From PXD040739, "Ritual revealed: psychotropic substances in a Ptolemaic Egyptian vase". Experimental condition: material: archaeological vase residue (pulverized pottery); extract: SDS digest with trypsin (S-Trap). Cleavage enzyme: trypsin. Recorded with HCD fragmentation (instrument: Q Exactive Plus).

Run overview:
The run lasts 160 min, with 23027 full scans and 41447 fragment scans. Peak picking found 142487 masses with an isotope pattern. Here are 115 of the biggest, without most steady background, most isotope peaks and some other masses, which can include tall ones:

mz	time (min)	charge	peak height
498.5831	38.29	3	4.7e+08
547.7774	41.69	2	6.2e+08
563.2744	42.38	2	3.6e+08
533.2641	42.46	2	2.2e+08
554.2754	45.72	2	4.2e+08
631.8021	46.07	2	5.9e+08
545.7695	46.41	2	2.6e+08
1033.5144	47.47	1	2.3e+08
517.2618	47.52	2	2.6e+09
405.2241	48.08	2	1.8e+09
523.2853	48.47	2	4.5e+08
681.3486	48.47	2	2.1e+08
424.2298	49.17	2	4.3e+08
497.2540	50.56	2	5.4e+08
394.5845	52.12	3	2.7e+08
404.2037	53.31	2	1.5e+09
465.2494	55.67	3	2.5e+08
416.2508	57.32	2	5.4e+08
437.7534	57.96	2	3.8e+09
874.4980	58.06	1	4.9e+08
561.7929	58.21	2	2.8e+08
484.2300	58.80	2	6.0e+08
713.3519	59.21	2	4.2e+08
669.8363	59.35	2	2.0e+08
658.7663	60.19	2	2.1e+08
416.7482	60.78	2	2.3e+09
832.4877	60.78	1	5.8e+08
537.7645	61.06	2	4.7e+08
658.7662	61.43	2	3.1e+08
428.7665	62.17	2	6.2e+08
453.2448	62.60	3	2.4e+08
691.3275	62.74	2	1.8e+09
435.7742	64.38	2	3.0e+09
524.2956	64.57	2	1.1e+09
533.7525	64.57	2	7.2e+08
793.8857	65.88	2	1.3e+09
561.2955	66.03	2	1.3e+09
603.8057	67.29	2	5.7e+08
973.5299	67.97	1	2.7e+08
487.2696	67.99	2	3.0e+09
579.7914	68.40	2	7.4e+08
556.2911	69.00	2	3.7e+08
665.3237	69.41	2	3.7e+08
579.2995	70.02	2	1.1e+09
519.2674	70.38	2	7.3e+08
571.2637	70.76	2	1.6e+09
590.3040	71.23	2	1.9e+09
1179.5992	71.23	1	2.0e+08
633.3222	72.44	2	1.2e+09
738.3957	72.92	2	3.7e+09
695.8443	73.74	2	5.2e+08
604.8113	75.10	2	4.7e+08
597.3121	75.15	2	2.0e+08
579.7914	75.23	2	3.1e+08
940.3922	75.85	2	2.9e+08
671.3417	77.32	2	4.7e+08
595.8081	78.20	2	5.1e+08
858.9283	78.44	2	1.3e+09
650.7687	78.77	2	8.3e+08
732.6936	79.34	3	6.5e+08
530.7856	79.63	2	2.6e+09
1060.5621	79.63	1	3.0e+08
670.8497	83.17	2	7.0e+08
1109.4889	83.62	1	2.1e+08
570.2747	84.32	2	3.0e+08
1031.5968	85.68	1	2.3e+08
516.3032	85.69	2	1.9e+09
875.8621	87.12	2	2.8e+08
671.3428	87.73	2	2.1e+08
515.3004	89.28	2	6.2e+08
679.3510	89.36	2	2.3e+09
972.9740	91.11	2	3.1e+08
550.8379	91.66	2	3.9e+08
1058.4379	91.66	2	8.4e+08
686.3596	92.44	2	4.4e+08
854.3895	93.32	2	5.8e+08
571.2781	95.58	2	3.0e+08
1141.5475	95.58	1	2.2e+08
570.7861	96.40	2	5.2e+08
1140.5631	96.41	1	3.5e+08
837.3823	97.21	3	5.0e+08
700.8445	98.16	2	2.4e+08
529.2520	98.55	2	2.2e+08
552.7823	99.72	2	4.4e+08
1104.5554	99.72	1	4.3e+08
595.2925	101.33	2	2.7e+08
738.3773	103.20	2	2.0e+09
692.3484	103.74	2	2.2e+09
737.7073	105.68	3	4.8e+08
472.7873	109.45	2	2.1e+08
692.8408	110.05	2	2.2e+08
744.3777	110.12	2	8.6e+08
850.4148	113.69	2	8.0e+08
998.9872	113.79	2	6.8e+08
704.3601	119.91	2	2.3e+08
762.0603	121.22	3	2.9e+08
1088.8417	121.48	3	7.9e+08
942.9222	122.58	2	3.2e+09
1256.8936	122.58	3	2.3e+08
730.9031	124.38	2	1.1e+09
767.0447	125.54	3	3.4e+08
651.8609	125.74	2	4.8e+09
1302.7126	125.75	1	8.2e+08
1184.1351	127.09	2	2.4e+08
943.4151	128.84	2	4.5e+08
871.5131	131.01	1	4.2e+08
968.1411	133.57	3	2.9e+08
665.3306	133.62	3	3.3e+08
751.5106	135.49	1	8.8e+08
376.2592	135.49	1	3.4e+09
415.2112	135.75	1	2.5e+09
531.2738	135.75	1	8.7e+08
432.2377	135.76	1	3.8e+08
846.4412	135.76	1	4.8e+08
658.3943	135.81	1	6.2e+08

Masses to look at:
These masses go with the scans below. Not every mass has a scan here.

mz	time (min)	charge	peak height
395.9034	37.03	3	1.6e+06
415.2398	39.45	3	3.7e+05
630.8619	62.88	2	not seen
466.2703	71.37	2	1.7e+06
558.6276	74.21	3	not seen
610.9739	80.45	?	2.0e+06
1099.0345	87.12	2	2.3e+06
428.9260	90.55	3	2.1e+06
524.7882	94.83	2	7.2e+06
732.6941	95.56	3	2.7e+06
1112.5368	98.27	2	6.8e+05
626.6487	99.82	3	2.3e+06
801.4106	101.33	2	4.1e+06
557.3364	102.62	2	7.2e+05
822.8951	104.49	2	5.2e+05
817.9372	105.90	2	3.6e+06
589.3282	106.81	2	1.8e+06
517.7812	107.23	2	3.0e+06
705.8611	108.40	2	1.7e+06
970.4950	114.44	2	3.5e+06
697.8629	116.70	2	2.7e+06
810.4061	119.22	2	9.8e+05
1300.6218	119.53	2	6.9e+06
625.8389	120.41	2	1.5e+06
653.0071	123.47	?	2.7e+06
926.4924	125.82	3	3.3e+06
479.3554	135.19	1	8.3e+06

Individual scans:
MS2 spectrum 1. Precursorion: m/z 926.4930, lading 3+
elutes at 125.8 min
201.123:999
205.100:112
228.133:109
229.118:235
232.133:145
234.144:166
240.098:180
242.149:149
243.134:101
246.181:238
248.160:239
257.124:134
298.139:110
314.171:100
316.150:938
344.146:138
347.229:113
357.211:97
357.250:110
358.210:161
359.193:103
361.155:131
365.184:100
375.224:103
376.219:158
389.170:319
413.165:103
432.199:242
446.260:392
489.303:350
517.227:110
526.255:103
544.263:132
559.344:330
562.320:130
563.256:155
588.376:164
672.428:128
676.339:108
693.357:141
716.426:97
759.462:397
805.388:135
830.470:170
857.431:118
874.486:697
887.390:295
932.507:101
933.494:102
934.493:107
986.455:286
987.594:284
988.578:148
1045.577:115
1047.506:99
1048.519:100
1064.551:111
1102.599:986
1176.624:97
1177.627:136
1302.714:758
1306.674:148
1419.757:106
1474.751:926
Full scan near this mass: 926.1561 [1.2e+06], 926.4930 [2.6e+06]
Sequence: SEVTDLRRTLQ(deam)GLEIELQSQLSMK picked at isotope +2
Est. probability: 15%
Lower-ranked matches: SEVTDLRRTLQGLEIELQSQLSMK picked at isotope +3 [10%]; other [75%]
Deamidation and a 13C precursor both add about 1 Da.
Labelled peaks, taking the likeliest candidate: 298.139: b3-H2O | 316.150: b3 | 365.184: y3 | 693.357: y6 | 934.493: y8 | 1176.624: y10 | 1177.627: y10 isotope

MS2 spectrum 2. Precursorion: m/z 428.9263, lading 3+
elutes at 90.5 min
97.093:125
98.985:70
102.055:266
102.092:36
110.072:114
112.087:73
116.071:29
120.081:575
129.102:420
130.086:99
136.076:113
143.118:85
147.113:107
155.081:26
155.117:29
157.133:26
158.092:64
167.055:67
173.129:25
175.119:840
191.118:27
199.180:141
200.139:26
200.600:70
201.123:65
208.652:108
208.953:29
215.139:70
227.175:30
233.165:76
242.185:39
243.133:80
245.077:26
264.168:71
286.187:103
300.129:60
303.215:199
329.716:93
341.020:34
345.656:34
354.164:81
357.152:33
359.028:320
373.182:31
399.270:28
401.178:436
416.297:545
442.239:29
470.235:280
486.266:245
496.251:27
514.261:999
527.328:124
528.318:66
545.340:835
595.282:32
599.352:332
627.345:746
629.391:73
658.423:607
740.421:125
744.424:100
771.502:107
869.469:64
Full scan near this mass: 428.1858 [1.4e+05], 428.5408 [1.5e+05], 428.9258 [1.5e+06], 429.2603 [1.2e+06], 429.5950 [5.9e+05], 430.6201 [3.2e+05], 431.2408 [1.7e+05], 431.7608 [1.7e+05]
Sequence: (fo)-RDTLLLELKR
Est. probability: 80%
Lower-ranked matches: other [20%]
Labelled peaks: 102.055: immonium E | 112.087: immonium R-NH3 | 158.092: y1-NH3 | 175.119: y1 | 199.180: int(LL-CO) | 200.139: y3-NH3++ | 208.652: y3++ | 215.139: int(TL) | 227.175: int(LL) | 242.185: int(LK) | 243.133: int(LE) | 264.168: y4-H2O++ | 286.187: y2-NH3 | 300.129: b2 | 303.215: y2 | 329.716: y5++ | 373.182: a3 | 399.270: y3-NH3 | 401.178: b3 | 416.297: y3 | 486.266: a4 | 496.251: b4-H2O | 514.261: b4 | 527.328: y4-H2O | 528.318: y4-NH3 | 545.340: y4 | 599.352: a5 | 627.345: b5 | 658.423: y5 | 771.502: y6 | 869.469: b7

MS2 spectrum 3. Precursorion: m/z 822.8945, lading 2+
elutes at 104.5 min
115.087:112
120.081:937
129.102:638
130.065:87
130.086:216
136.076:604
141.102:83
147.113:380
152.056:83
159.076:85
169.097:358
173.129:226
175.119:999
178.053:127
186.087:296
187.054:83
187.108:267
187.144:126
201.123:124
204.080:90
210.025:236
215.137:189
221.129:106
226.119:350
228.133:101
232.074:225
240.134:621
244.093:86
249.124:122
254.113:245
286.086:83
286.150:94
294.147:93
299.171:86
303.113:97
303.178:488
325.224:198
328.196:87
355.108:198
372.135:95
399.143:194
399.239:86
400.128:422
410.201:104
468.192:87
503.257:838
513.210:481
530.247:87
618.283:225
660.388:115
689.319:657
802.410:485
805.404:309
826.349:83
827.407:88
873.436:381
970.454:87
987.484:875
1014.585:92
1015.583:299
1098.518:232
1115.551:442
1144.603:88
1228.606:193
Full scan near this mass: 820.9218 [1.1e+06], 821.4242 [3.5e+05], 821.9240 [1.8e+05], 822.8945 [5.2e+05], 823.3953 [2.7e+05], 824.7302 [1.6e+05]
Sequence: QCANLQNAIADAEQR
Est. probability: 99%
Lower-ranked matches: -
Labelled peaks: 175.119: y1 | 186.087: int(AN) | 204.080: a2 | 228.133: int(NL) | 232.074: b2 | 286.086: b3-NH3 | 286.150: y2-NH3 | 299.171: int(ANL) | 303.113: b3 | 303.178: y2 | 399.143: b4-H2O | 400.128: b4-NH3 | 503.257: y4 | 513.210: b5-NH3 | 530.247: b5 | 618.283: y5 | 689.319: y6 | 802.410: y7 | 826.349: b8-NH3 | 873.436: y8 | 970.454: y9-NH3 | 987.484: y9 | 1098.518: y10-NH3 | 1115.551: y10 | 1228.606: y11

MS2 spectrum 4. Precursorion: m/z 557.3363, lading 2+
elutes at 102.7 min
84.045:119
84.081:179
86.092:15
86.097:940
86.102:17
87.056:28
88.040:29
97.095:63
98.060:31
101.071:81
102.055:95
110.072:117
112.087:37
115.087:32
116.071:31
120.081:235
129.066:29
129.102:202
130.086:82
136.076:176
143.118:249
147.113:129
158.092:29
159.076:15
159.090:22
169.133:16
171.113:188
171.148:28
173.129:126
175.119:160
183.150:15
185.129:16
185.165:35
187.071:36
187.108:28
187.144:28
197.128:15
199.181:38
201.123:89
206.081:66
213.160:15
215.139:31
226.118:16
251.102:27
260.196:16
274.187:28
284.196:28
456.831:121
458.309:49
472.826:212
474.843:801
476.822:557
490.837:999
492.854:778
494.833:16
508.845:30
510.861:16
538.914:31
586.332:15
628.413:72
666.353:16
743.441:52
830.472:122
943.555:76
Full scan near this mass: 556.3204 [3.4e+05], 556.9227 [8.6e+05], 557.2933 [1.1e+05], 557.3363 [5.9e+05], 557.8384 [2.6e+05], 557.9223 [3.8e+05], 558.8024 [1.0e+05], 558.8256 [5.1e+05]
Sequence: AVLSDAVALVR
Est. probability: 99%
Lower-ranked matches: -
Labelled peaks: 86.097: immonium L/I | 88.040: immonium D | 112.087: immonium R-NH3 | 143.118: a2 | 158.092: y1-NH3 | 171.113: b2 | 175.119: y1 | 274.187: y2 | 284.196: b3 | 458.309: y4 | 628.413: y6 | 743.441: y7 | 830.472: y8 | 943.555: y9

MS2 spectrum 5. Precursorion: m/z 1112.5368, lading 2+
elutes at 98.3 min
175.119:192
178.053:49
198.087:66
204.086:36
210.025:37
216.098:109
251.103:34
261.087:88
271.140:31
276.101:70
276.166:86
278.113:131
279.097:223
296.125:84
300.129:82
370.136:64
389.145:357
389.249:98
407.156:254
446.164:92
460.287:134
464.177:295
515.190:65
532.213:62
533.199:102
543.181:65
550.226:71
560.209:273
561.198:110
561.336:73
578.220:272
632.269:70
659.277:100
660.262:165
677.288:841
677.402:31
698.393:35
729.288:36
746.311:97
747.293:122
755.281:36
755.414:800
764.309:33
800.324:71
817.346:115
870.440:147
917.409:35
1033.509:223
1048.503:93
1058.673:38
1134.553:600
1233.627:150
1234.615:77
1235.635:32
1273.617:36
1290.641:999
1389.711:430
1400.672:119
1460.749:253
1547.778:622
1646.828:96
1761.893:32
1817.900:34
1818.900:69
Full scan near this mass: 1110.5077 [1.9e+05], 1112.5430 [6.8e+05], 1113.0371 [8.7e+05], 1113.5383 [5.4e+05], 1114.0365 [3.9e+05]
Sequence: YS(fo)QGNVSAVGVTYDGHTALTR
Est. probability: 50%
Lower-ranked matches: (fo)-YSQGNVSAVGVTYDGHTALTR [35%]
The peaks do not settle the modification site.
Labelled peaks, taking the likeliest candidate: 175.119: y1 | 251.103: a2 | 261.087: b2-H2O | 271.140: int(GNV) | 276.166: y2 | 279.097: b2 | 300.129: int(QGN) | 389.145: b3-H2O | 389.249: y3 | 407.156: b3 | 446.164: b4-H2O | 460.287: y4 | 464.177: b4 | 550.226: a5 | 560.209: b5-H2O | 561.198: b5-NH3 | 561.336: y5 | 578.220: b5 | 659.277: b6-H2O | 660.262: b6-NH3 | 677.288: b6 | 698.393: y6 | 746.311: b7-H2O | 747.293: b7-NH3 | 755.414: y7 | 817.346: b8-H2O | 870.440: y8 | 1033.509: y9 | 1134.553: y10 | 1233.627: y11 | 1273.617: y12-NH3 | 1290.641: y12 | 1389.711: y13 | 1460.749: y14 | 1547.778: y15 | 1817.900: y18 | 1818.900: y18 isotope

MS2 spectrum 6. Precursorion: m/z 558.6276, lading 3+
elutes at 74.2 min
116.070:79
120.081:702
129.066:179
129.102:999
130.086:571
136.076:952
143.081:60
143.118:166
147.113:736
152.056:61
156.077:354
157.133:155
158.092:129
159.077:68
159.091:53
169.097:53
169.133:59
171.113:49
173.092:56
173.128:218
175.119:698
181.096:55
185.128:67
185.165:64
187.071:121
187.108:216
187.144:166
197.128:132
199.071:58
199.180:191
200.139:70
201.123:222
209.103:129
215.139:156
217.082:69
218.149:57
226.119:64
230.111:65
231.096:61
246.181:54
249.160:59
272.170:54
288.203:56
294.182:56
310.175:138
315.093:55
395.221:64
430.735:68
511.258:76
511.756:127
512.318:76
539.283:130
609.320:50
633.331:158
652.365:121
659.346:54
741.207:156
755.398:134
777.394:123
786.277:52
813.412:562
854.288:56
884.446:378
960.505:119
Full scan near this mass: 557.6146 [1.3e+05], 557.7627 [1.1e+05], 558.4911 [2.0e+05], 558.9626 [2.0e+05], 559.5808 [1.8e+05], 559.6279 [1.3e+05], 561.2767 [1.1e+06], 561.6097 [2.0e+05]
Sequence: no peptide assigned

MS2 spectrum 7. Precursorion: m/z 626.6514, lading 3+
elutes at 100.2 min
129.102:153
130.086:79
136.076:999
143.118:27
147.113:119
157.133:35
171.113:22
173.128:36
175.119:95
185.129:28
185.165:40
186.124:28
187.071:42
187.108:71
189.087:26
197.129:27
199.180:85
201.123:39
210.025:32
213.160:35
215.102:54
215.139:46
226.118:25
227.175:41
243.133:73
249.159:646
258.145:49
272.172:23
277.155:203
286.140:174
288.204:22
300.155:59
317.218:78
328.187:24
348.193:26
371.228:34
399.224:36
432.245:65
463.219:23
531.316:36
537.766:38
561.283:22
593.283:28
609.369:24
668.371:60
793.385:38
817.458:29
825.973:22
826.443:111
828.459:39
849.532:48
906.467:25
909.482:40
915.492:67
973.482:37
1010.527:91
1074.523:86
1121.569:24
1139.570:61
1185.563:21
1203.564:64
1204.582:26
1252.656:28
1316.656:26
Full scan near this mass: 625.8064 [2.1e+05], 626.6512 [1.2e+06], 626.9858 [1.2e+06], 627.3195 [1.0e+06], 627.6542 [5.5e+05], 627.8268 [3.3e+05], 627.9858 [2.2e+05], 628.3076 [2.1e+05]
Sequence: YLADILETMGTHVDGLK picked at isotope +2
Est. probability: 90%
Lower-ranked matches: -
Labelled peaks: 129.102: y1-H2O | 130.086: y1-NH3 | 136.076: immonium Y | 143.118: int(GL-CO) | 147.113: y1 | 157.133: int(LA-CO) | 171.113: int(GL) | 185.129: int(LA) | 187.071: int(AD) | 187.108: int(VD-CO) | 199.180: int(IL-CO) | 215.102: int(VD) | 215.139: int(LE-CO) | 227.175: int(IL) | 243.133: int(LE) | 249.159: a2 | 277.155: b2 | 286.140: int(DGL) | 300.155: int(LAD) | 317.218: y3 | 348.193: b3 | 432.245: y4 | 463.219: b4 | 531.316: y5 | 668.371: y6 | 826.443: y8

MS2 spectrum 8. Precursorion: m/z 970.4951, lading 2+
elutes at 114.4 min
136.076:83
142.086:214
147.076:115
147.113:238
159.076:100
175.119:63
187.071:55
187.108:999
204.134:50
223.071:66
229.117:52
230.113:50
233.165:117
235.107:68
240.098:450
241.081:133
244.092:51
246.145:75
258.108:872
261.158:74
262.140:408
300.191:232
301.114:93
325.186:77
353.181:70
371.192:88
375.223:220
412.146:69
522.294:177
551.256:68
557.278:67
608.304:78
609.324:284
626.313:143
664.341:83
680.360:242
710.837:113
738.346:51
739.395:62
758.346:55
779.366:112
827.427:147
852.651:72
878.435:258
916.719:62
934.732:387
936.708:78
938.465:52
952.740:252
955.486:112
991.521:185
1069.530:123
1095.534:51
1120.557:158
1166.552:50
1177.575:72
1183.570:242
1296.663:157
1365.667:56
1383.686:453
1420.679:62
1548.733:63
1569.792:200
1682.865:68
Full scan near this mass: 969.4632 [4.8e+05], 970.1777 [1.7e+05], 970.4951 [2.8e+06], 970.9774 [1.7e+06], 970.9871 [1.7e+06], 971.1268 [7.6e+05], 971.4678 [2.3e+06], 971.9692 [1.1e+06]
Sequence: EQIK(cm)SLNNQFASFIDK
Est. probability: 75%
Lower-ranked matches: other [25%]
Labelled peaks: 147.113: y1 | 159.076: int(AS) | 229.117: int(ID) | 230.113: a2 | 233.165: int(FI-CO) | 235.107: int(SF) | 240.098: b2-H2O | 241.081: b2-NH3 | 258.108: b2 | 261.158: int(FI) | 262.140: y2 | 300.191: int(IK(cm)) | 353.181: b3-H2O | 371.192: b3 | 375.223: y3 | 522.294: y4 | 557.278: b9++ | 609.324: y5 | 626.313: b5-H2O | 680.360: y6 | 739.395: b6-H2O | 827.427: y7 | 938.465: y8-NH3 | 955.486: y8 | 1069.530: y9 | 1095.534: b9-H2O | 1166.552: y10-NH3 | 1183.570: y10 | 1296.663: y11 | 1365.667: y12-H2O | 1383.686: y12 | 1548.733: b13-NH3 | 1569.792: y13 | 1682.865: y14

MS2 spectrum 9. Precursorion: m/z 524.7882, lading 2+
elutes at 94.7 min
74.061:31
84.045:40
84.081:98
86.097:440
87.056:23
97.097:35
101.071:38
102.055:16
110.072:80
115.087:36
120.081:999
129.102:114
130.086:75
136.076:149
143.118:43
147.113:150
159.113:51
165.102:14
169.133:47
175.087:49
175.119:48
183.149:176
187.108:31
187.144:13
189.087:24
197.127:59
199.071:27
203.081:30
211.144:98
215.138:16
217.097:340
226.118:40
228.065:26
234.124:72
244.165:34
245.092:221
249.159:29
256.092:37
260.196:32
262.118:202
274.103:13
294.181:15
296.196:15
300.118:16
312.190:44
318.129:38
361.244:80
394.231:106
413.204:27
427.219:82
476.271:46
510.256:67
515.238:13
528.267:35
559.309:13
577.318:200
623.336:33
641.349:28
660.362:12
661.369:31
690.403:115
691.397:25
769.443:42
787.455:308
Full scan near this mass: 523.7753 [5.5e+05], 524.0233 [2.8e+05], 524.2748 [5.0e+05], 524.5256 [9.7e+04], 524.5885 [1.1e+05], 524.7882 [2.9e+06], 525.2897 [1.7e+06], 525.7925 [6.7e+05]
Sequence: FNPLTDTLK
Est. probability: 99%
Lower-ranked matches: -
Labelled peaks: 74.061: immonium T | 84.081: immonium K-NH3 | 86.097: immonium L/I | 87.056: immonium N | 120.081: immonium F | 129.102: y1-H2O | 130.086: y1-NH3 | 147.113: y1 | 183.149: int(PL-CO) | 187.144: int(LT-CO) | 197.127: int(LT-H2O) | 211.144: int(PL) | 215.138: int(LT) | 234.124: a2 | 245.092: b2-NH3 | 260.196: y2 | 262.118: b2 | 294.181: int(PLT-H2O) | 300.118: int(TDT-H2O) | 312.190: int(PLT) | 318.129: int(TDT) | 361.244: y3 | 394.231: y7++ | 427.219: int(PLTD) | 476.271: y4 | 528.267: int(PLTDT) | 559.309: y5-H2O | 577.318: y5 | 641.349: int(PLTDTL) | 690.403: y6 | 769.443: y7-H2O | 787.455: y7

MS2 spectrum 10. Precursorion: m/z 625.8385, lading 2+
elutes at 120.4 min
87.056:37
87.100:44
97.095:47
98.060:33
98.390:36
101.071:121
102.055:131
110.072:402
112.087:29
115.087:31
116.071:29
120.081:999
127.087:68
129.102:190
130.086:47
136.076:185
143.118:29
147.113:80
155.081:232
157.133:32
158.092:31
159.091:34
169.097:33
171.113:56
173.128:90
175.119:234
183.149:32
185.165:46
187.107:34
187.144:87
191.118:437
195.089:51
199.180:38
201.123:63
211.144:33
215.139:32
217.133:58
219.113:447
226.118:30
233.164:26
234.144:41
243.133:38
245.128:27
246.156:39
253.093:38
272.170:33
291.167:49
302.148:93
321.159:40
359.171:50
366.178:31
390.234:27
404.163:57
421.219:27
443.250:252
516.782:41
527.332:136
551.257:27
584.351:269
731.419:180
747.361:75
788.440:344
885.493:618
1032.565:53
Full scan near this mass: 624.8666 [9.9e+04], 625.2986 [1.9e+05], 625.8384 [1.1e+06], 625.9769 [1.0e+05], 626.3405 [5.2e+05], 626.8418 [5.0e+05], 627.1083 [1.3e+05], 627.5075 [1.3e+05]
Sequence: AFFPGFGPALAR
Est. probability: 99%
Lower-ranked matches: -
Labelled peaks: 112.087: immonium R-NH3 | 120.081: immonium F | 127.087: int(PG-CO) | 155.081: int(PG) | 158.092: y1-NH3 | 169.097: int(PA) | 175.119: y1 | 191.118: a2 | 217.133: int(FP-CO) | 219.113: b2 | 226.118: int(GPA) | 245.128: int(FP) | 246.156: y2 | 302.148: int(FPG) | 359.171: int(PGFG) | 366.178: b3 | 443.250: y9++ | 516.782: y10++ | 527.332: y5 | 584.351: y6 | 731.419: y7 | 788.440: y8 | 885.493: y9 | 1032.565: y10

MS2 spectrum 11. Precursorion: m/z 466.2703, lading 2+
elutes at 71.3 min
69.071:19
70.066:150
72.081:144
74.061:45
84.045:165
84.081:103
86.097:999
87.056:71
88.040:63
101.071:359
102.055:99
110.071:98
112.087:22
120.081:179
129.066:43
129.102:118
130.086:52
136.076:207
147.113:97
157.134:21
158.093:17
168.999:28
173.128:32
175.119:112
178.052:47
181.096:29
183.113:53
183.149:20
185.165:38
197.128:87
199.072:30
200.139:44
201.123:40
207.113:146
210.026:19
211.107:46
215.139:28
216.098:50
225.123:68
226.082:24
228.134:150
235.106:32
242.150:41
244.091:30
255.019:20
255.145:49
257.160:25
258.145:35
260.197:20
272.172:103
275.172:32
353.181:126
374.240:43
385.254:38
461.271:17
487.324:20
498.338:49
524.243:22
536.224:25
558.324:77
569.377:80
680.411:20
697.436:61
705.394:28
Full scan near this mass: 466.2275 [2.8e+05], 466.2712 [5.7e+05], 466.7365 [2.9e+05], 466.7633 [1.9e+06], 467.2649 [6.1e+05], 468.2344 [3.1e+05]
Sequence: AYQALLPR
Est. probability: 99%
Lower-ranked matches: -
Labelled peaks: 70.066: immonium P | 84.045: immonium Q-NH3 | 86.097: immonium L/I | 101.071: immonium Q | 112.087: immonium R-NH3 | 136.076: immonium Y | 158.093: y1-NH3 | 175.119: y1 | 207.113: a2 | 235.106: b2 | 255.145: y2-NH3 | 272.172: y2 | 385.254: y3 | 498.338: y4 | 569.377: y5 | 680.411: y6-NH3 | 697.436: y6

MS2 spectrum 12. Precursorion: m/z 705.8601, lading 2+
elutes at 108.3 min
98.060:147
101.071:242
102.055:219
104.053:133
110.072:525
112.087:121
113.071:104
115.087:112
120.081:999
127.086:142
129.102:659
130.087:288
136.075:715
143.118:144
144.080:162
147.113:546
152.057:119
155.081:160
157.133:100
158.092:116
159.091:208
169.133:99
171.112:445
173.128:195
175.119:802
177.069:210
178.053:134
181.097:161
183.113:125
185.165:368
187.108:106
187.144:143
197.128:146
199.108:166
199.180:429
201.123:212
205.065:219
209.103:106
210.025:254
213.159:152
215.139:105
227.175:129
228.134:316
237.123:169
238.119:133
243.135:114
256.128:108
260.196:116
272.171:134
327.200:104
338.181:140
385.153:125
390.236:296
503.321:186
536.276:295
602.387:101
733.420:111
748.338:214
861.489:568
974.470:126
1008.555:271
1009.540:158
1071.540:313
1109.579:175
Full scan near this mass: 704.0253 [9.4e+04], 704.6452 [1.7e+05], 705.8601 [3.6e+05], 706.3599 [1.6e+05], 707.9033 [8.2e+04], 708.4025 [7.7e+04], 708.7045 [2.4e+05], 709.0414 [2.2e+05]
Sequence: M(ox)GPTFGAMVLSGVK
Est. probability: 99%
Lower-ranked matches: -
Labelled peaks: 104.053: immonium M | 120.081: immonium F | 129.102: y1-H2O | 130.087: y1-NH3 | 147.113: y1 | 177.069: a2 | 205.065: b2 | 238.119: b3-CH4SO | 256.128: int(GPT) | 385.153: b4-H2O | 390.236: y4 | 503.321: y5 | 602.387: y6 | 733.420: y7 | 861.489: y9 | 1008.555: y10

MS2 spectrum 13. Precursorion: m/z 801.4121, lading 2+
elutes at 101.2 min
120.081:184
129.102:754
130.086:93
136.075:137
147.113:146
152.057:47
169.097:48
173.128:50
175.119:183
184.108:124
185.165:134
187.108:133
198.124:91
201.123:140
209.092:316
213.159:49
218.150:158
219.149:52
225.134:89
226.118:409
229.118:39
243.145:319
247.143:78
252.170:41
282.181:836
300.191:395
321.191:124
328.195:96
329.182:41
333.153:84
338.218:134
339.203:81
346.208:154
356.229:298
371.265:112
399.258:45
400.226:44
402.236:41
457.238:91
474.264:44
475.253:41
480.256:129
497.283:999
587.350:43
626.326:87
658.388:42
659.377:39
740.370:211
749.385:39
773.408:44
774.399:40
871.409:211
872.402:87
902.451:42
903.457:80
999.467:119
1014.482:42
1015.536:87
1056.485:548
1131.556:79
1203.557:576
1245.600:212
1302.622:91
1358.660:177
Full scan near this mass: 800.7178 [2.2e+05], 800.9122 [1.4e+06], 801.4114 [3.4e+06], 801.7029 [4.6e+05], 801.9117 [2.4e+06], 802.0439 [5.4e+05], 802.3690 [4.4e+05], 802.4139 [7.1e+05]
Sequence: VSLVFGQMNEPPGAR
Est. probability: 99%
Lower-ranked matches: -
Labelled peaks: 120.081: immonium F | 169.097: b2-H2O | 173.128: int(SL-CO) | 175.119: y1 | 185.165: int(LV-CO) | 187.108: b2 | 201.123: int(SL) | 213.159: int(LV) | 219.149: int(VF-CO) | 226.118: int(PGA) | 247.143: int(VF) | 282.181: b3-H2O | 300.191: b3 | 333.153: int(FGQ) | 371.265: a4 | 399.258: b4 | 400.226: y4 | 480.256: y5-NH3 | 497.283: y5 | 626.326: y6 | 740.370: y7 | 871.409: y8 | 999.467: y9 | 1056.485: y10 | 1203.557: y11 | 1302.622: y12

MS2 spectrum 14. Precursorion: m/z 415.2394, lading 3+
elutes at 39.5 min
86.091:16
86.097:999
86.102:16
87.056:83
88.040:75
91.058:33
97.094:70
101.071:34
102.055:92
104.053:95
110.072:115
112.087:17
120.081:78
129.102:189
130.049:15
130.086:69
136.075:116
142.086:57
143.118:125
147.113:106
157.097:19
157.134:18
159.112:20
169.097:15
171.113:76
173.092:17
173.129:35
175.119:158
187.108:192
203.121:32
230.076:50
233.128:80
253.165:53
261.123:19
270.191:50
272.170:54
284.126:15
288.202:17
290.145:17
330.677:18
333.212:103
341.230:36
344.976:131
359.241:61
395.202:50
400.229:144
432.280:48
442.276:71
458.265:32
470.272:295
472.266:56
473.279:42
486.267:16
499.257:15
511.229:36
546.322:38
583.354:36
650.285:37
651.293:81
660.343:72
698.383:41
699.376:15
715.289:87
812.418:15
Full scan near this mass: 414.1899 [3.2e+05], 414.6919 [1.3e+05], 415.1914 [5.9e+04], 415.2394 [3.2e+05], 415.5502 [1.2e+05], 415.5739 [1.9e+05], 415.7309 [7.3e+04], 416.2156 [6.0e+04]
Sequence: LRAEIDNVK(cm)K
Est. probability: 75%
Lower-ranked matches: other [25%]
Labelled peaks: 86.097: immonium L/I | 87.056: immonium N | 88.040: immonium D | 102.055: immonium E | 112.087: immonium R-NH3 | 129.102: y1-H2O | 130.086: y1-NH3 | 147.113: y1 | 253.165: b2-NH3 | 270.191: b2 | 333.212: y2 | 341.230: b3 | 432.280: y3 | 442.276: a4 | 470.272: b4 | 546.322: y4 | 583.354: b5 | 698.383: b6 | 812.418: b7

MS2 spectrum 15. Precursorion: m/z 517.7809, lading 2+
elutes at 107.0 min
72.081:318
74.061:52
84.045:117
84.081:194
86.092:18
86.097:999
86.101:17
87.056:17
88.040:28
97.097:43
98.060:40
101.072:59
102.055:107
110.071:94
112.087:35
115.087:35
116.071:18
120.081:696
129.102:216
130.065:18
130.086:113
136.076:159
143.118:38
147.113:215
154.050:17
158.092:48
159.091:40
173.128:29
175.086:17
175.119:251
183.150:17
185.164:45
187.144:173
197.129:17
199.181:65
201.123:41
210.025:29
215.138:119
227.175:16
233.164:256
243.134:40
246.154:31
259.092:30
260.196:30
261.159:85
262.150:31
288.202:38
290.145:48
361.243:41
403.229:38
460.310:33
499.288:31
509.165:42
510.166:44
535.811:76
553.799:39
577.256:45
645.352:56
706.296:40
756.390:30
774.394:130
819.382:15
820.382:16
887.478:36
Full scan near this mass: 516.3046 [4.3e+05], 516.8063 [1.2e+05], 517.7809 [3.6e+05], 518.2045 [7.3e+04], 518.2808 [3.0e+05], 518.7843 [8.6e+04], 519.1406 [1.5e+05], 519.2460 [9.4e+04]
Sequence: FIEELIDR
Est. probability: 30%
Lower-ranked matches: FIEELLDR [30%]; FLEEILDR [30%]
I/L variants: identical fragment masses.
Labelled peaks, taking the likeliest candidate: 84.045: immonium E-H2O | 86.097: immonium L/I | 88.040: immonium D | 102.055: immonium E | 112.087: immonium R-NH3 | 120.081: immonium F | 158.092: y1-NH3 | 175.119: y1 | 199.181: int(LI-CO) | 215.138: int(IE-CO) | 227.175: int(LI) | 233.164: a2 | 243.134: int(IE) | 259.092: int(EE) | 261.159: b2 | 290.145: y2 | 403.229: y3 | 499.288: y4-NH3 | 645.352: y5 | 756.390: y6-H2O | 774.394: y6 | 887.478: y7

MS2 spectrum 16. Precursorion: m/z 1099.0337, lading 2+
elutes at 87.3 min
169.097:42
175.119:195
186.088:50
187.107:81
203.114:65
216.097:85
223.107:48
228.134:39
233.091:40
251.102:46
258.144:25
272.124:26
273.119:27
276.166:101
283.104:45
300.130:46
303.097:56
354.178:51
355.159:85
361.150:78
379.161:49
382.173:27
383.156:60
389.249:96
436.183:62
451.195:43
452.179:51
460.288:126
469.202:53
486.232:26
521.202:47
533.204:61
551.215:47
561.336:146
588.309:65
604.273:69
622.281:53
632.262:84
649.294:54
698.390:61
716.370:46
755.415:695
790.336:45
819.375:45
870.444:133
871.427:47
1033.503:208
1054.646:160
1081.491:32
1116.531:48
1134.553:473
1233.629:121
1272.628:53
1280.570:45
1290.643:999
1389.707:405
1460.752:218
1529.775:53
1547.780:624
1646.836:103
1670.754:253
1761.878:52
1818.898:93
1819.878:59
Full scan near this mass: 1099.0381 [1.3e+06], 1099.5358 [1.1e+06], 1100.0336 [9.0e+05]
Sequence: YSQGN(deam)VSAVGVTYDGHTALTR
Est. probability: 90%
Lower-ranked matches: YSQGNVSAVGVTYDGHTALTR picked at isotope +1 [5%]
Deamidation and a 13C precursor both add about 1 Da.
Labelled peaks, taking the likeliest candidate: 169.097: int(VS-H2O) | 175.119: y1 | 186.088: int(QG) | 187.107: int(VS) | 216.097: int(SQ) | 223.107: a2 | 228.134: int(AVG) | 233.091: b2-H2O | 251.102: b2 | 258.144: int(VSA) | 272.124: int(GN(deam)V) | 273.119: int(SQG) | 276.166: y2 | 361.150: b3-H2O | 379.161: b3 | 389.249: y3 | 436.183: b4 | 460.288: y4 | 533.204: b5-H2O | 551.215: b5 | 561.336: y5 | 632.262: b6-H2O | 698.390: y6 | 755.415: y7 | 790.336: b8-H2O | 870.444: y8 | 1033.503: y9 | 1134.553: y10 | 1233.629: y11 | 1272.628: y12-H2O | 1290.643: y12 | 1389.707: y13 | 1460.752: y14 | 1529.775: y15-H2O | 1547.780: y15 | 1646.836: y16 | 1761.878: y17 | 1818.898: y18

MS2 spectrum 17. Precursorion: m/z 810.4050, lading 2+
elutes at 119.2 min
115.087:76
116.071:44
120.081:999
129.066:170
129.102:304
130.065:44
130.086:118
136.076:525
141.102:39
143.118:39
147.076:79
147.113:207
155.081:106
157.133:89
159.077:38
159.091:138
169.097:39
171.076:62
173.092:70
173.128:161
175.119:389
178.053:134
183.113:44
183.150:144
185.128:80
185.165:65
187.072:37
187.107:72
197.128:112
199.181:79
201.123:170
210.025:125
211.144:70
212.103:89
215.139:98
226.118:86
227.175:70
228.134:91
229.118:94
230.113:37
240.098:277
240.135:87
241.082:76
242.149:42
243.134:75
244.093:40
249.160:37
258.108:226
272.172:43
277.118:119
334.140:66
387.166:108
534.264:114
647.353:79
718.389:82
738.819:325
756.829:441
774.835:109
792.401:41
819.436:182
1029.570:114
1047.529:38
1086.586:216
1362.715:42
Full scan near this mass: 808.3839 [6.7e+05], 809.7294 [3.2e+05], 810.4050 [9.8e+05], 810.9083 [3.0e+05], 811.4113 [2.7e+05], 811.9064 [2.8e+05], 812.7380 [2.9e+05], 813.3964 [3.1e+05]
Sequence: EQFEGPITALSGGWK
Est. probability: 99%
Lower-ranked matches: -
Labelled peaks: 120.081: immonium F | 129.102: y1-H2O | 130.086: y1-NH3 | 147.113: y1 | 159.091: immonium W | 230.113: a2 | 240.098: b2-H2O | 241.082: b2-NH3 | 258.108: b2 | 334.140: int(FEG) | 387.166: b3-H2O | 534.264: y5 | 647.353: y6 | 718.389: y7 | 819.436: y8 | 1029.570: y10 | 1086.586: y11 | 1362.715: y13

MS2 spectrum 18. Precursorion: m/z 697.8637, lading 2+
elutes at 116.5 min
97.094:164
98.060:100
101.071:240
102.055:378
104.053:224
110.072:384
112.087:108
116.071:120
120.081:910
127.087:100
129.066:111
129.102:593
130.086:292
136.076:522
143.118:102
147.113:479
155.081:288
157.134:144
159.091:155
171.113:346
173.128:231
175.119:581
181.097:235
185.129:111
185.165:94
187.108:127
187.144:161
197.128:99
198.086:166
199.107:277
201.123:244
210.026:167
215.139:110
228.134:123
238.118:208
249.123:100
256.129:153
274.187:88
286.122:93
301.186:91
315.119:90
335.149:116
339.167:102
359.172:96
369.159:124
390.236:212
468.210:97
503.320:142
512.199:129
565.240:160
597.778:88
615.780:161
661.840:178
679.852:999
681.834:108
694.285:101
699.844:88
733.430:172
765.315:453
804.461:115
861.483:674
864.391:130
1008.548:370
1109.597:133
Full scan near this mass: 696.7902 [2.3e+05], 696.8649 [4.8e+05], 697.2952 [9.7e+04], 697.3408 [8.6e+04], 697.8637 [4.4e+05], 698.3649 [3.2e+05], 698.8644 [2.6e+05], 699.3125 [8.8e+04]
Relative to scan 12, the neutral mass is about 15.99 Da lighter. The peaks in common include that scan's y1, y4, y5, y7, y9 and y10.
Sequence: MGPTFGAMVLSGVK
Est. probability: 99%
Lower-ranked matches: -
Labelled peaks: 104.053: immonium M | 120.081: immonium F | 129.102: y1-H2O | 130.086: y1-NH3 | 147.113: y1 | 238.118: int(GPT-H2O) | 256.129: int(GPT) | 286.122: b3 | 359.172: int(GAMV) | 369.159: b4-H2O | 390.236: y4 | 503.320: y5 | 733.430: y7 | 804.461: y8 | 861.483: y9 | 1008.548: y10 | 1109.597: y11

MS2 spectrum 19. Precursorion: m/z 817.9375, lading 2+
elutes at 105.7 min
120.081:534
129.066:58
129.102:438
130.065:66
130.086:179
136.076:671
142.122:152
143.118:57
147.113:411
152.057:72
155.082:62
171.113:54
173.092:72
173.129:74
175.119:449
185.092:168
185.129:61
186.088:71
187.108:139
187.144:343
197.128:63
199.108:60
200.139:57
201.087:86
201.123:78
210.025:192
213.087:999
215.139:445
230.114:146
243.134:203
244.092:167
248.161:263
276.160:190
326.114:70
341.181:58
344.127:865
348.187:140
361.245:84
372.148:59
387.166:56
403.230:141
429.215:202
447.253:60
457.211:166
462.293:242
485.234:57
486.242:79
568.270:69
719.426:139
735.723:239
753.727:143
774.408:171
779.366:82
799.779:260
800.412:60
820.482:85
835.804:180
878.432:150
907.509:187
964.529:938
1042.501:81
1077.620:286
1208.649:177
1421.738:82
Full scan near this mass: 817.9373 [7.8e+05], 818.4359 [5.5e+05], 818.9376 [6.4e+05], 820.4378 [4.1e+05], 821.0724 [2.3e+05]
Sequence: LTPDMLGSTGSITITK
Est. probability: 99%
Lower-ranked matches: -
Labelled peaks: 129.102: y1-H2O | 130.086: y1-NH3 | 147.113: y1 | 187.144: a2 | 197.128: b2-H2O | 215.139: b2 | 248.161: y2 | 344.127: int(PDM) | 361.245: y3 | 457.211: int(PDML) | 462.293: y4 | 719.426: y7 | 820.482: y8 | 907.509: y9 | 964.529: y10 | 1042.501: b11-H2O | 1077.620: y11 | 1208.649: y12

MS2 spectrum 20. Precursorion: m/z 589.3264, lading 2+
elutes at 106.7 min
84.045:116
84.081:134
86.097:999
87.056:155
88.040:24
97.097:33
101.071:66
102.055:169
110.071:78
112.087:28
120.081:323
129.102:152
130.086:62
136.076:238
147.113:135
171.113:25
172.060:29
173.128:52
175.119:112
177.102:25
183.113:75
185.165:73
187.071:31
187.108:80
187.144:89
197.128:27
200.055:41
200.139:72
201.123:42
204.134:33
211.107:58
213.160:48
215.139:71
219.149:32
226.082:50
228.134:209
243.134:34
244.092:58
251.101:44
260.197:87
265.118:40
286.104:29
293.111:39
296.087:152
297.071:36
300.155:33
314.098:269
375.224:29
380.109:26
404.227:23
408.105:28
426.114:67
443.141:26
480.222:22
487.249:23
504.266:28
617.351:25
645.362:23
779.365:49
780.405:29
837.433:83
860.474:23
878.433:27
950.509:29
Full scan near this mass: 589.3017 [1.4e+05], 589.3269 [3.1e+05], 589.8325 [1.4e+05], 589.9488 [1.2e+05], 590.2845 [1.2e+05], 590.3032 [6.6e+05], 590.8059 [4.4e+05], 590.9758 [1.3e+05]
Sequence: LNIGYIEDLK
Est. probability: 99%
Lower-ranked matches: -
Labelled peaks: 84.045: immonium E-H2O | 84.081: immonium K-NH3 | 86.097: immonium L/I | 87.056: immonium N | 88.040: immonium D | 102.055: immonium E | 129.102: y1-H2O | 130.086: y1-NH3 | 136.076: immonium Y | 147.113: y1 | 200.139: a2 | 211.107: b2-NH3 | 228.134: b2 | 260.197: y2 | 375.224: y3 | 504.266: y4 | 617.351: y5 | 837.433: y7

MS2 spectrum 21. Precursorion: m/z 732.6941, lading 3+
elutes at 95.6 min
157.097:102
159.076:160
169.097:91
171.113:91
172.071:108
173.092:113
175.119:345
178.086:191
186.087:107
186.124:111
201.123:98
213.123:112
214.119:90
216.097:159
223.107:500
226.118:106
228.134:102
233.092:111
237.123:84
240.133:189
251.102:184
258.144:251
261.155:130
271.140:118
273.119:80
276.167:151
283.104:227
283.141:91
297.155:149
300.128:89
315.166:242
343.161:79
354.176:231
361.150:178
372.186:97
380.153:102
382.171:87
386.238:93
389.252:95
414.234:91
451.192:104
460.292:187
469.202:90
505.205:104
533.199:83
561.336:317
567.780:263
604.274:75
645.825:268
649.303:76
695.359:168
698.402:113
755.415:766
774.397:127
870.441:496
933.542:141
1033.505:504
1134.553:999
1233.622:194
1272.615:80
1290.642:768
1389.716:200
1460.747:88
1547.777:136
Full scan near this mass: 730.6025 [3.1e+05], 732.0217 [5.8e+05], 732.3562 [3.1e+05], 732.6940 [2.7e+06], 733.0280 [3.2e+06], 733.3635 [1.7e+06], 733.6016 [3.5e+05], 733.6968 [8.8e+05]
Relative to scan 16, the neutral mass is about 0.99 Da lighter. Recurring here: that scan's y8, y9, y10, y11, y12, y13, y14 and y15.
Sequence: YSQGNVSAVGVTYDGHTALTR
Est. probability: 99%
Lower-ranked matches: -
Labelled peaks: 157.097: int(VG) | 159.076: int(SA) | 171.113: int(AV) | 172.071: int(GN) | 173.092: int(TA) | 175.119: y1 | 186.087: int(QG) | 186.124: y3-H2O++ | 201.123: int(VT) | 214.119: int(NV) | 216.097: int(SQ) | 223.107: a2 | 228.134: int(AVG) | 233.092: b2-H2O | 240.133: int(VSA-H2O) | 251.102: b2 | 258.144: int(VSA) | 271.140: int(GNV) | 273.119: int(SQG) | 276.167: y2 | 300.128: int(QGN) | 315.166: int(SAVG) | 361.150: b3-H2O | 372.186: int(NVSA) | 389.252: y3 | 460.292: y4 | 533.199: b5-NH3 | 561.336: y5 | 567.780: y10++ | 645.825: y12++ | 695.359: y13++ | 755.415: y7 | 774.397: y15++ | 870.441: y8 | 1033.505: y9 | 1134.553: y10 | 1233.622: y11 | 1290.642: y12 | 1389.716: y13 | 1460.747: y14 | 1547.777: y15

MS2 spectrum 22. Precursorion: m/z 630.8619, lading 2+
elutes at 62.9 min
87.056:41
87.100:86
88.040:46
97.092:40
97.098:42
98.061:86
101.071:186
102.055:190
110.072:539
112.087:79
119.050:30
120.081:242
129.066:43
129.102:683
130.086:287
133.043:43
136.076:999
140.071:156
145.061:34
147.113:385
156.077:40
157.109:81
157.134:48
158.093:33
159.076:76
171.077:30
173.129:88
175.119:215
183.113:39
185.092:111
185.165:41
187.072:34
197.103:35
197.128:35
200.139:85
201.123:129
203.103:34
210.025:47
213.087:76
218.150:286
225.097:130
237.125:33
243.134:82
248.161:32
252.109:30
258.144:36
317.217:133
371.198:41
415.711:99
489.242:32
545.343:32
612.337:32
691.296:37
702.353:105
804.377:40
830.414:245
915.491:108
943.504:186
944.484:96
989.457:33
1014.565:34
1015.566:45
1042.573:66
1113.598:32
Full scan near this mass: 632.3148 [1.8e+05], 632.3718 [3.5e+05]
Sequence: RPFTAEQIVAK picked at isotope +1
Est. probability: 99%
Lower-ranked matches: -
Labelled peaks: 101.071: immonium Q | 102.055: immonium E | 112.087: immonium R-NH3 | 120.081: immonium F | 129.102: y1-H2O | 130.086: y1-NH3 | 147.113: y1 | 200.139: y2-H2O | 201.123: y2-NH3 | 218.150: y2 | 317.217: y3 | 415.711: b7++ | 702.353: b6 | 830.414: b7 | 943.504: b8 | 1014.565: a9 | 1015.566: a9 isotope | 1042.573: b9 | 1113.598: b10

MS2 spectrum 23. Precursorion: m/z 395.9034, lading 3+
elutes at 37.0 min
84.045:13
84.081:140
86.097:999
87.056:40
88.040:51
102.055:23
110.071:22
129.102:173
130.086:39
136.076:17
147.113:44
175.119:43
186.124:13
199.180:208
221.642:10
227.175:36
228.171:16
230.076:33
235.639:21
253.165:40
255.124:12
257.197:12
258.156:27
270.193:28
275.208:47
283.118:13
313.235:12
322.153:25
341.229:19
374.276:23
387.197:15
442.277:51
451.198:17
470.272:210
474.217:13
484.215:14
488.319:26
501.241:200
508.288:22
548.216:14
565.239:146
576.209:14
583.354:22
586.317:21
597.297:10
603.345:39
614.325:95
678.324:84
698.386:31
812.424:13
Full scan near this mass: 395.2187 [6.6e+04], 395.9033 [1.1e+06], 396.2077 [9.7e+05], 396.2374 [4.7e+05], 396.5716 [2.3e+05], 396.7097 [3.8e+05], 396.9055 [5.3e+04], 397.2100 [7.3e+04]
Sequence: LRAEIDNVKK
Est. probability: 99%
Lower-ranked matches: -
Labelled peaks: 84.045: immonium E-H2O | 84.081: immonium K-NH3 | 86.097: immonium L/I | 87.056: immonium N | 88.040: immonium D | 102.055: immonium E | 129.102: y1-H2O | 130.086: y1-NH3 | 147.113: y1 | 228.171: int(VK) | 230.076: int(DN) | 235.639: b4++ | 253.165: b2-NH3 | 257.197: y2-H2O | 270.193: b2 | 275.208: y2 | 313.235: a3 | 341.229: b3 | 374.276: y3 | 442.277: a4 | 470.272: b4 | 488.319: y4 | 583.354: b5 | 586.317: y5-NH3 | 603.345: y5 | 698.386: b6 | 812.424: b7

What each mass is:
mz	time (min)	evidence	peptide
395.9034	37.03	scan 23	LRAEIDNVKK
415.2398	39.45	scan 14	LRAEIDNVK(cm)K (uncertain)
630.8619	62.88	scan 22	RPFTAEQIVAK picked at isotope +1
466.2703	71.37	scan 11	AYQALLPR
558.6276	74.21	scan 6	unassigned
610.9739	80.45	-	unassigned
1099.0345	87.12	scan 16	YSQGN(deam)VSAVGVTYDGHTALTR
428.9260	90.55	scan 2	(fo)-RDTLLLELKR (uncertain)
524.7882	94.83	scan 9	FNPLTDTLK
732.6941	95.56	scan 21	YSQGNVSAVGVTYDGHTALTR
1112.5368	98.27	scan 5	YS(fo)QGNVSAVGVTYDGHTALTR (site uncertain)
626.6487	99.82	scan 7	YLADILETMGTHVDGLK picked at isotope +2
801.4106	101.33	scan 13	VSLVFGQMNEPPGAR
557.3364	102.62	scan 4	AVLSDAVALVR
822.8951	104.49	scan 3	QCANLQNAIADAEQR
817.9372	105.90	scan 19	LTPDMLGSTGSITITK
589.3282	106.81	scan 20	LNIGYIEDLK
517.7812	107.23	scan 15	FIEELIDR (I or L uncertain)
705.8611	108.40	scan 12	M(ox)GPTFGAMVLSGVK
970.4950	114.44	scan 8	EQIK(cm)SLNNQFASFIDK (uncertain)
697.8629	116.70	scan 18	MGPTFGAMVLSGVK
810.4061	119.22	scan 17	EQFEGPITALSGGWK
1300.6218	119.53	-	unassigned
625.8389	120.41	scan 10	AFFPGFGPALAR
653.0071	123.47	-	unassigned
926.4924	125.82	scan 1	SEVTDLRRTLQ(deam)GLEIELQSQLSMK picked at isotope +2 (only a guess)
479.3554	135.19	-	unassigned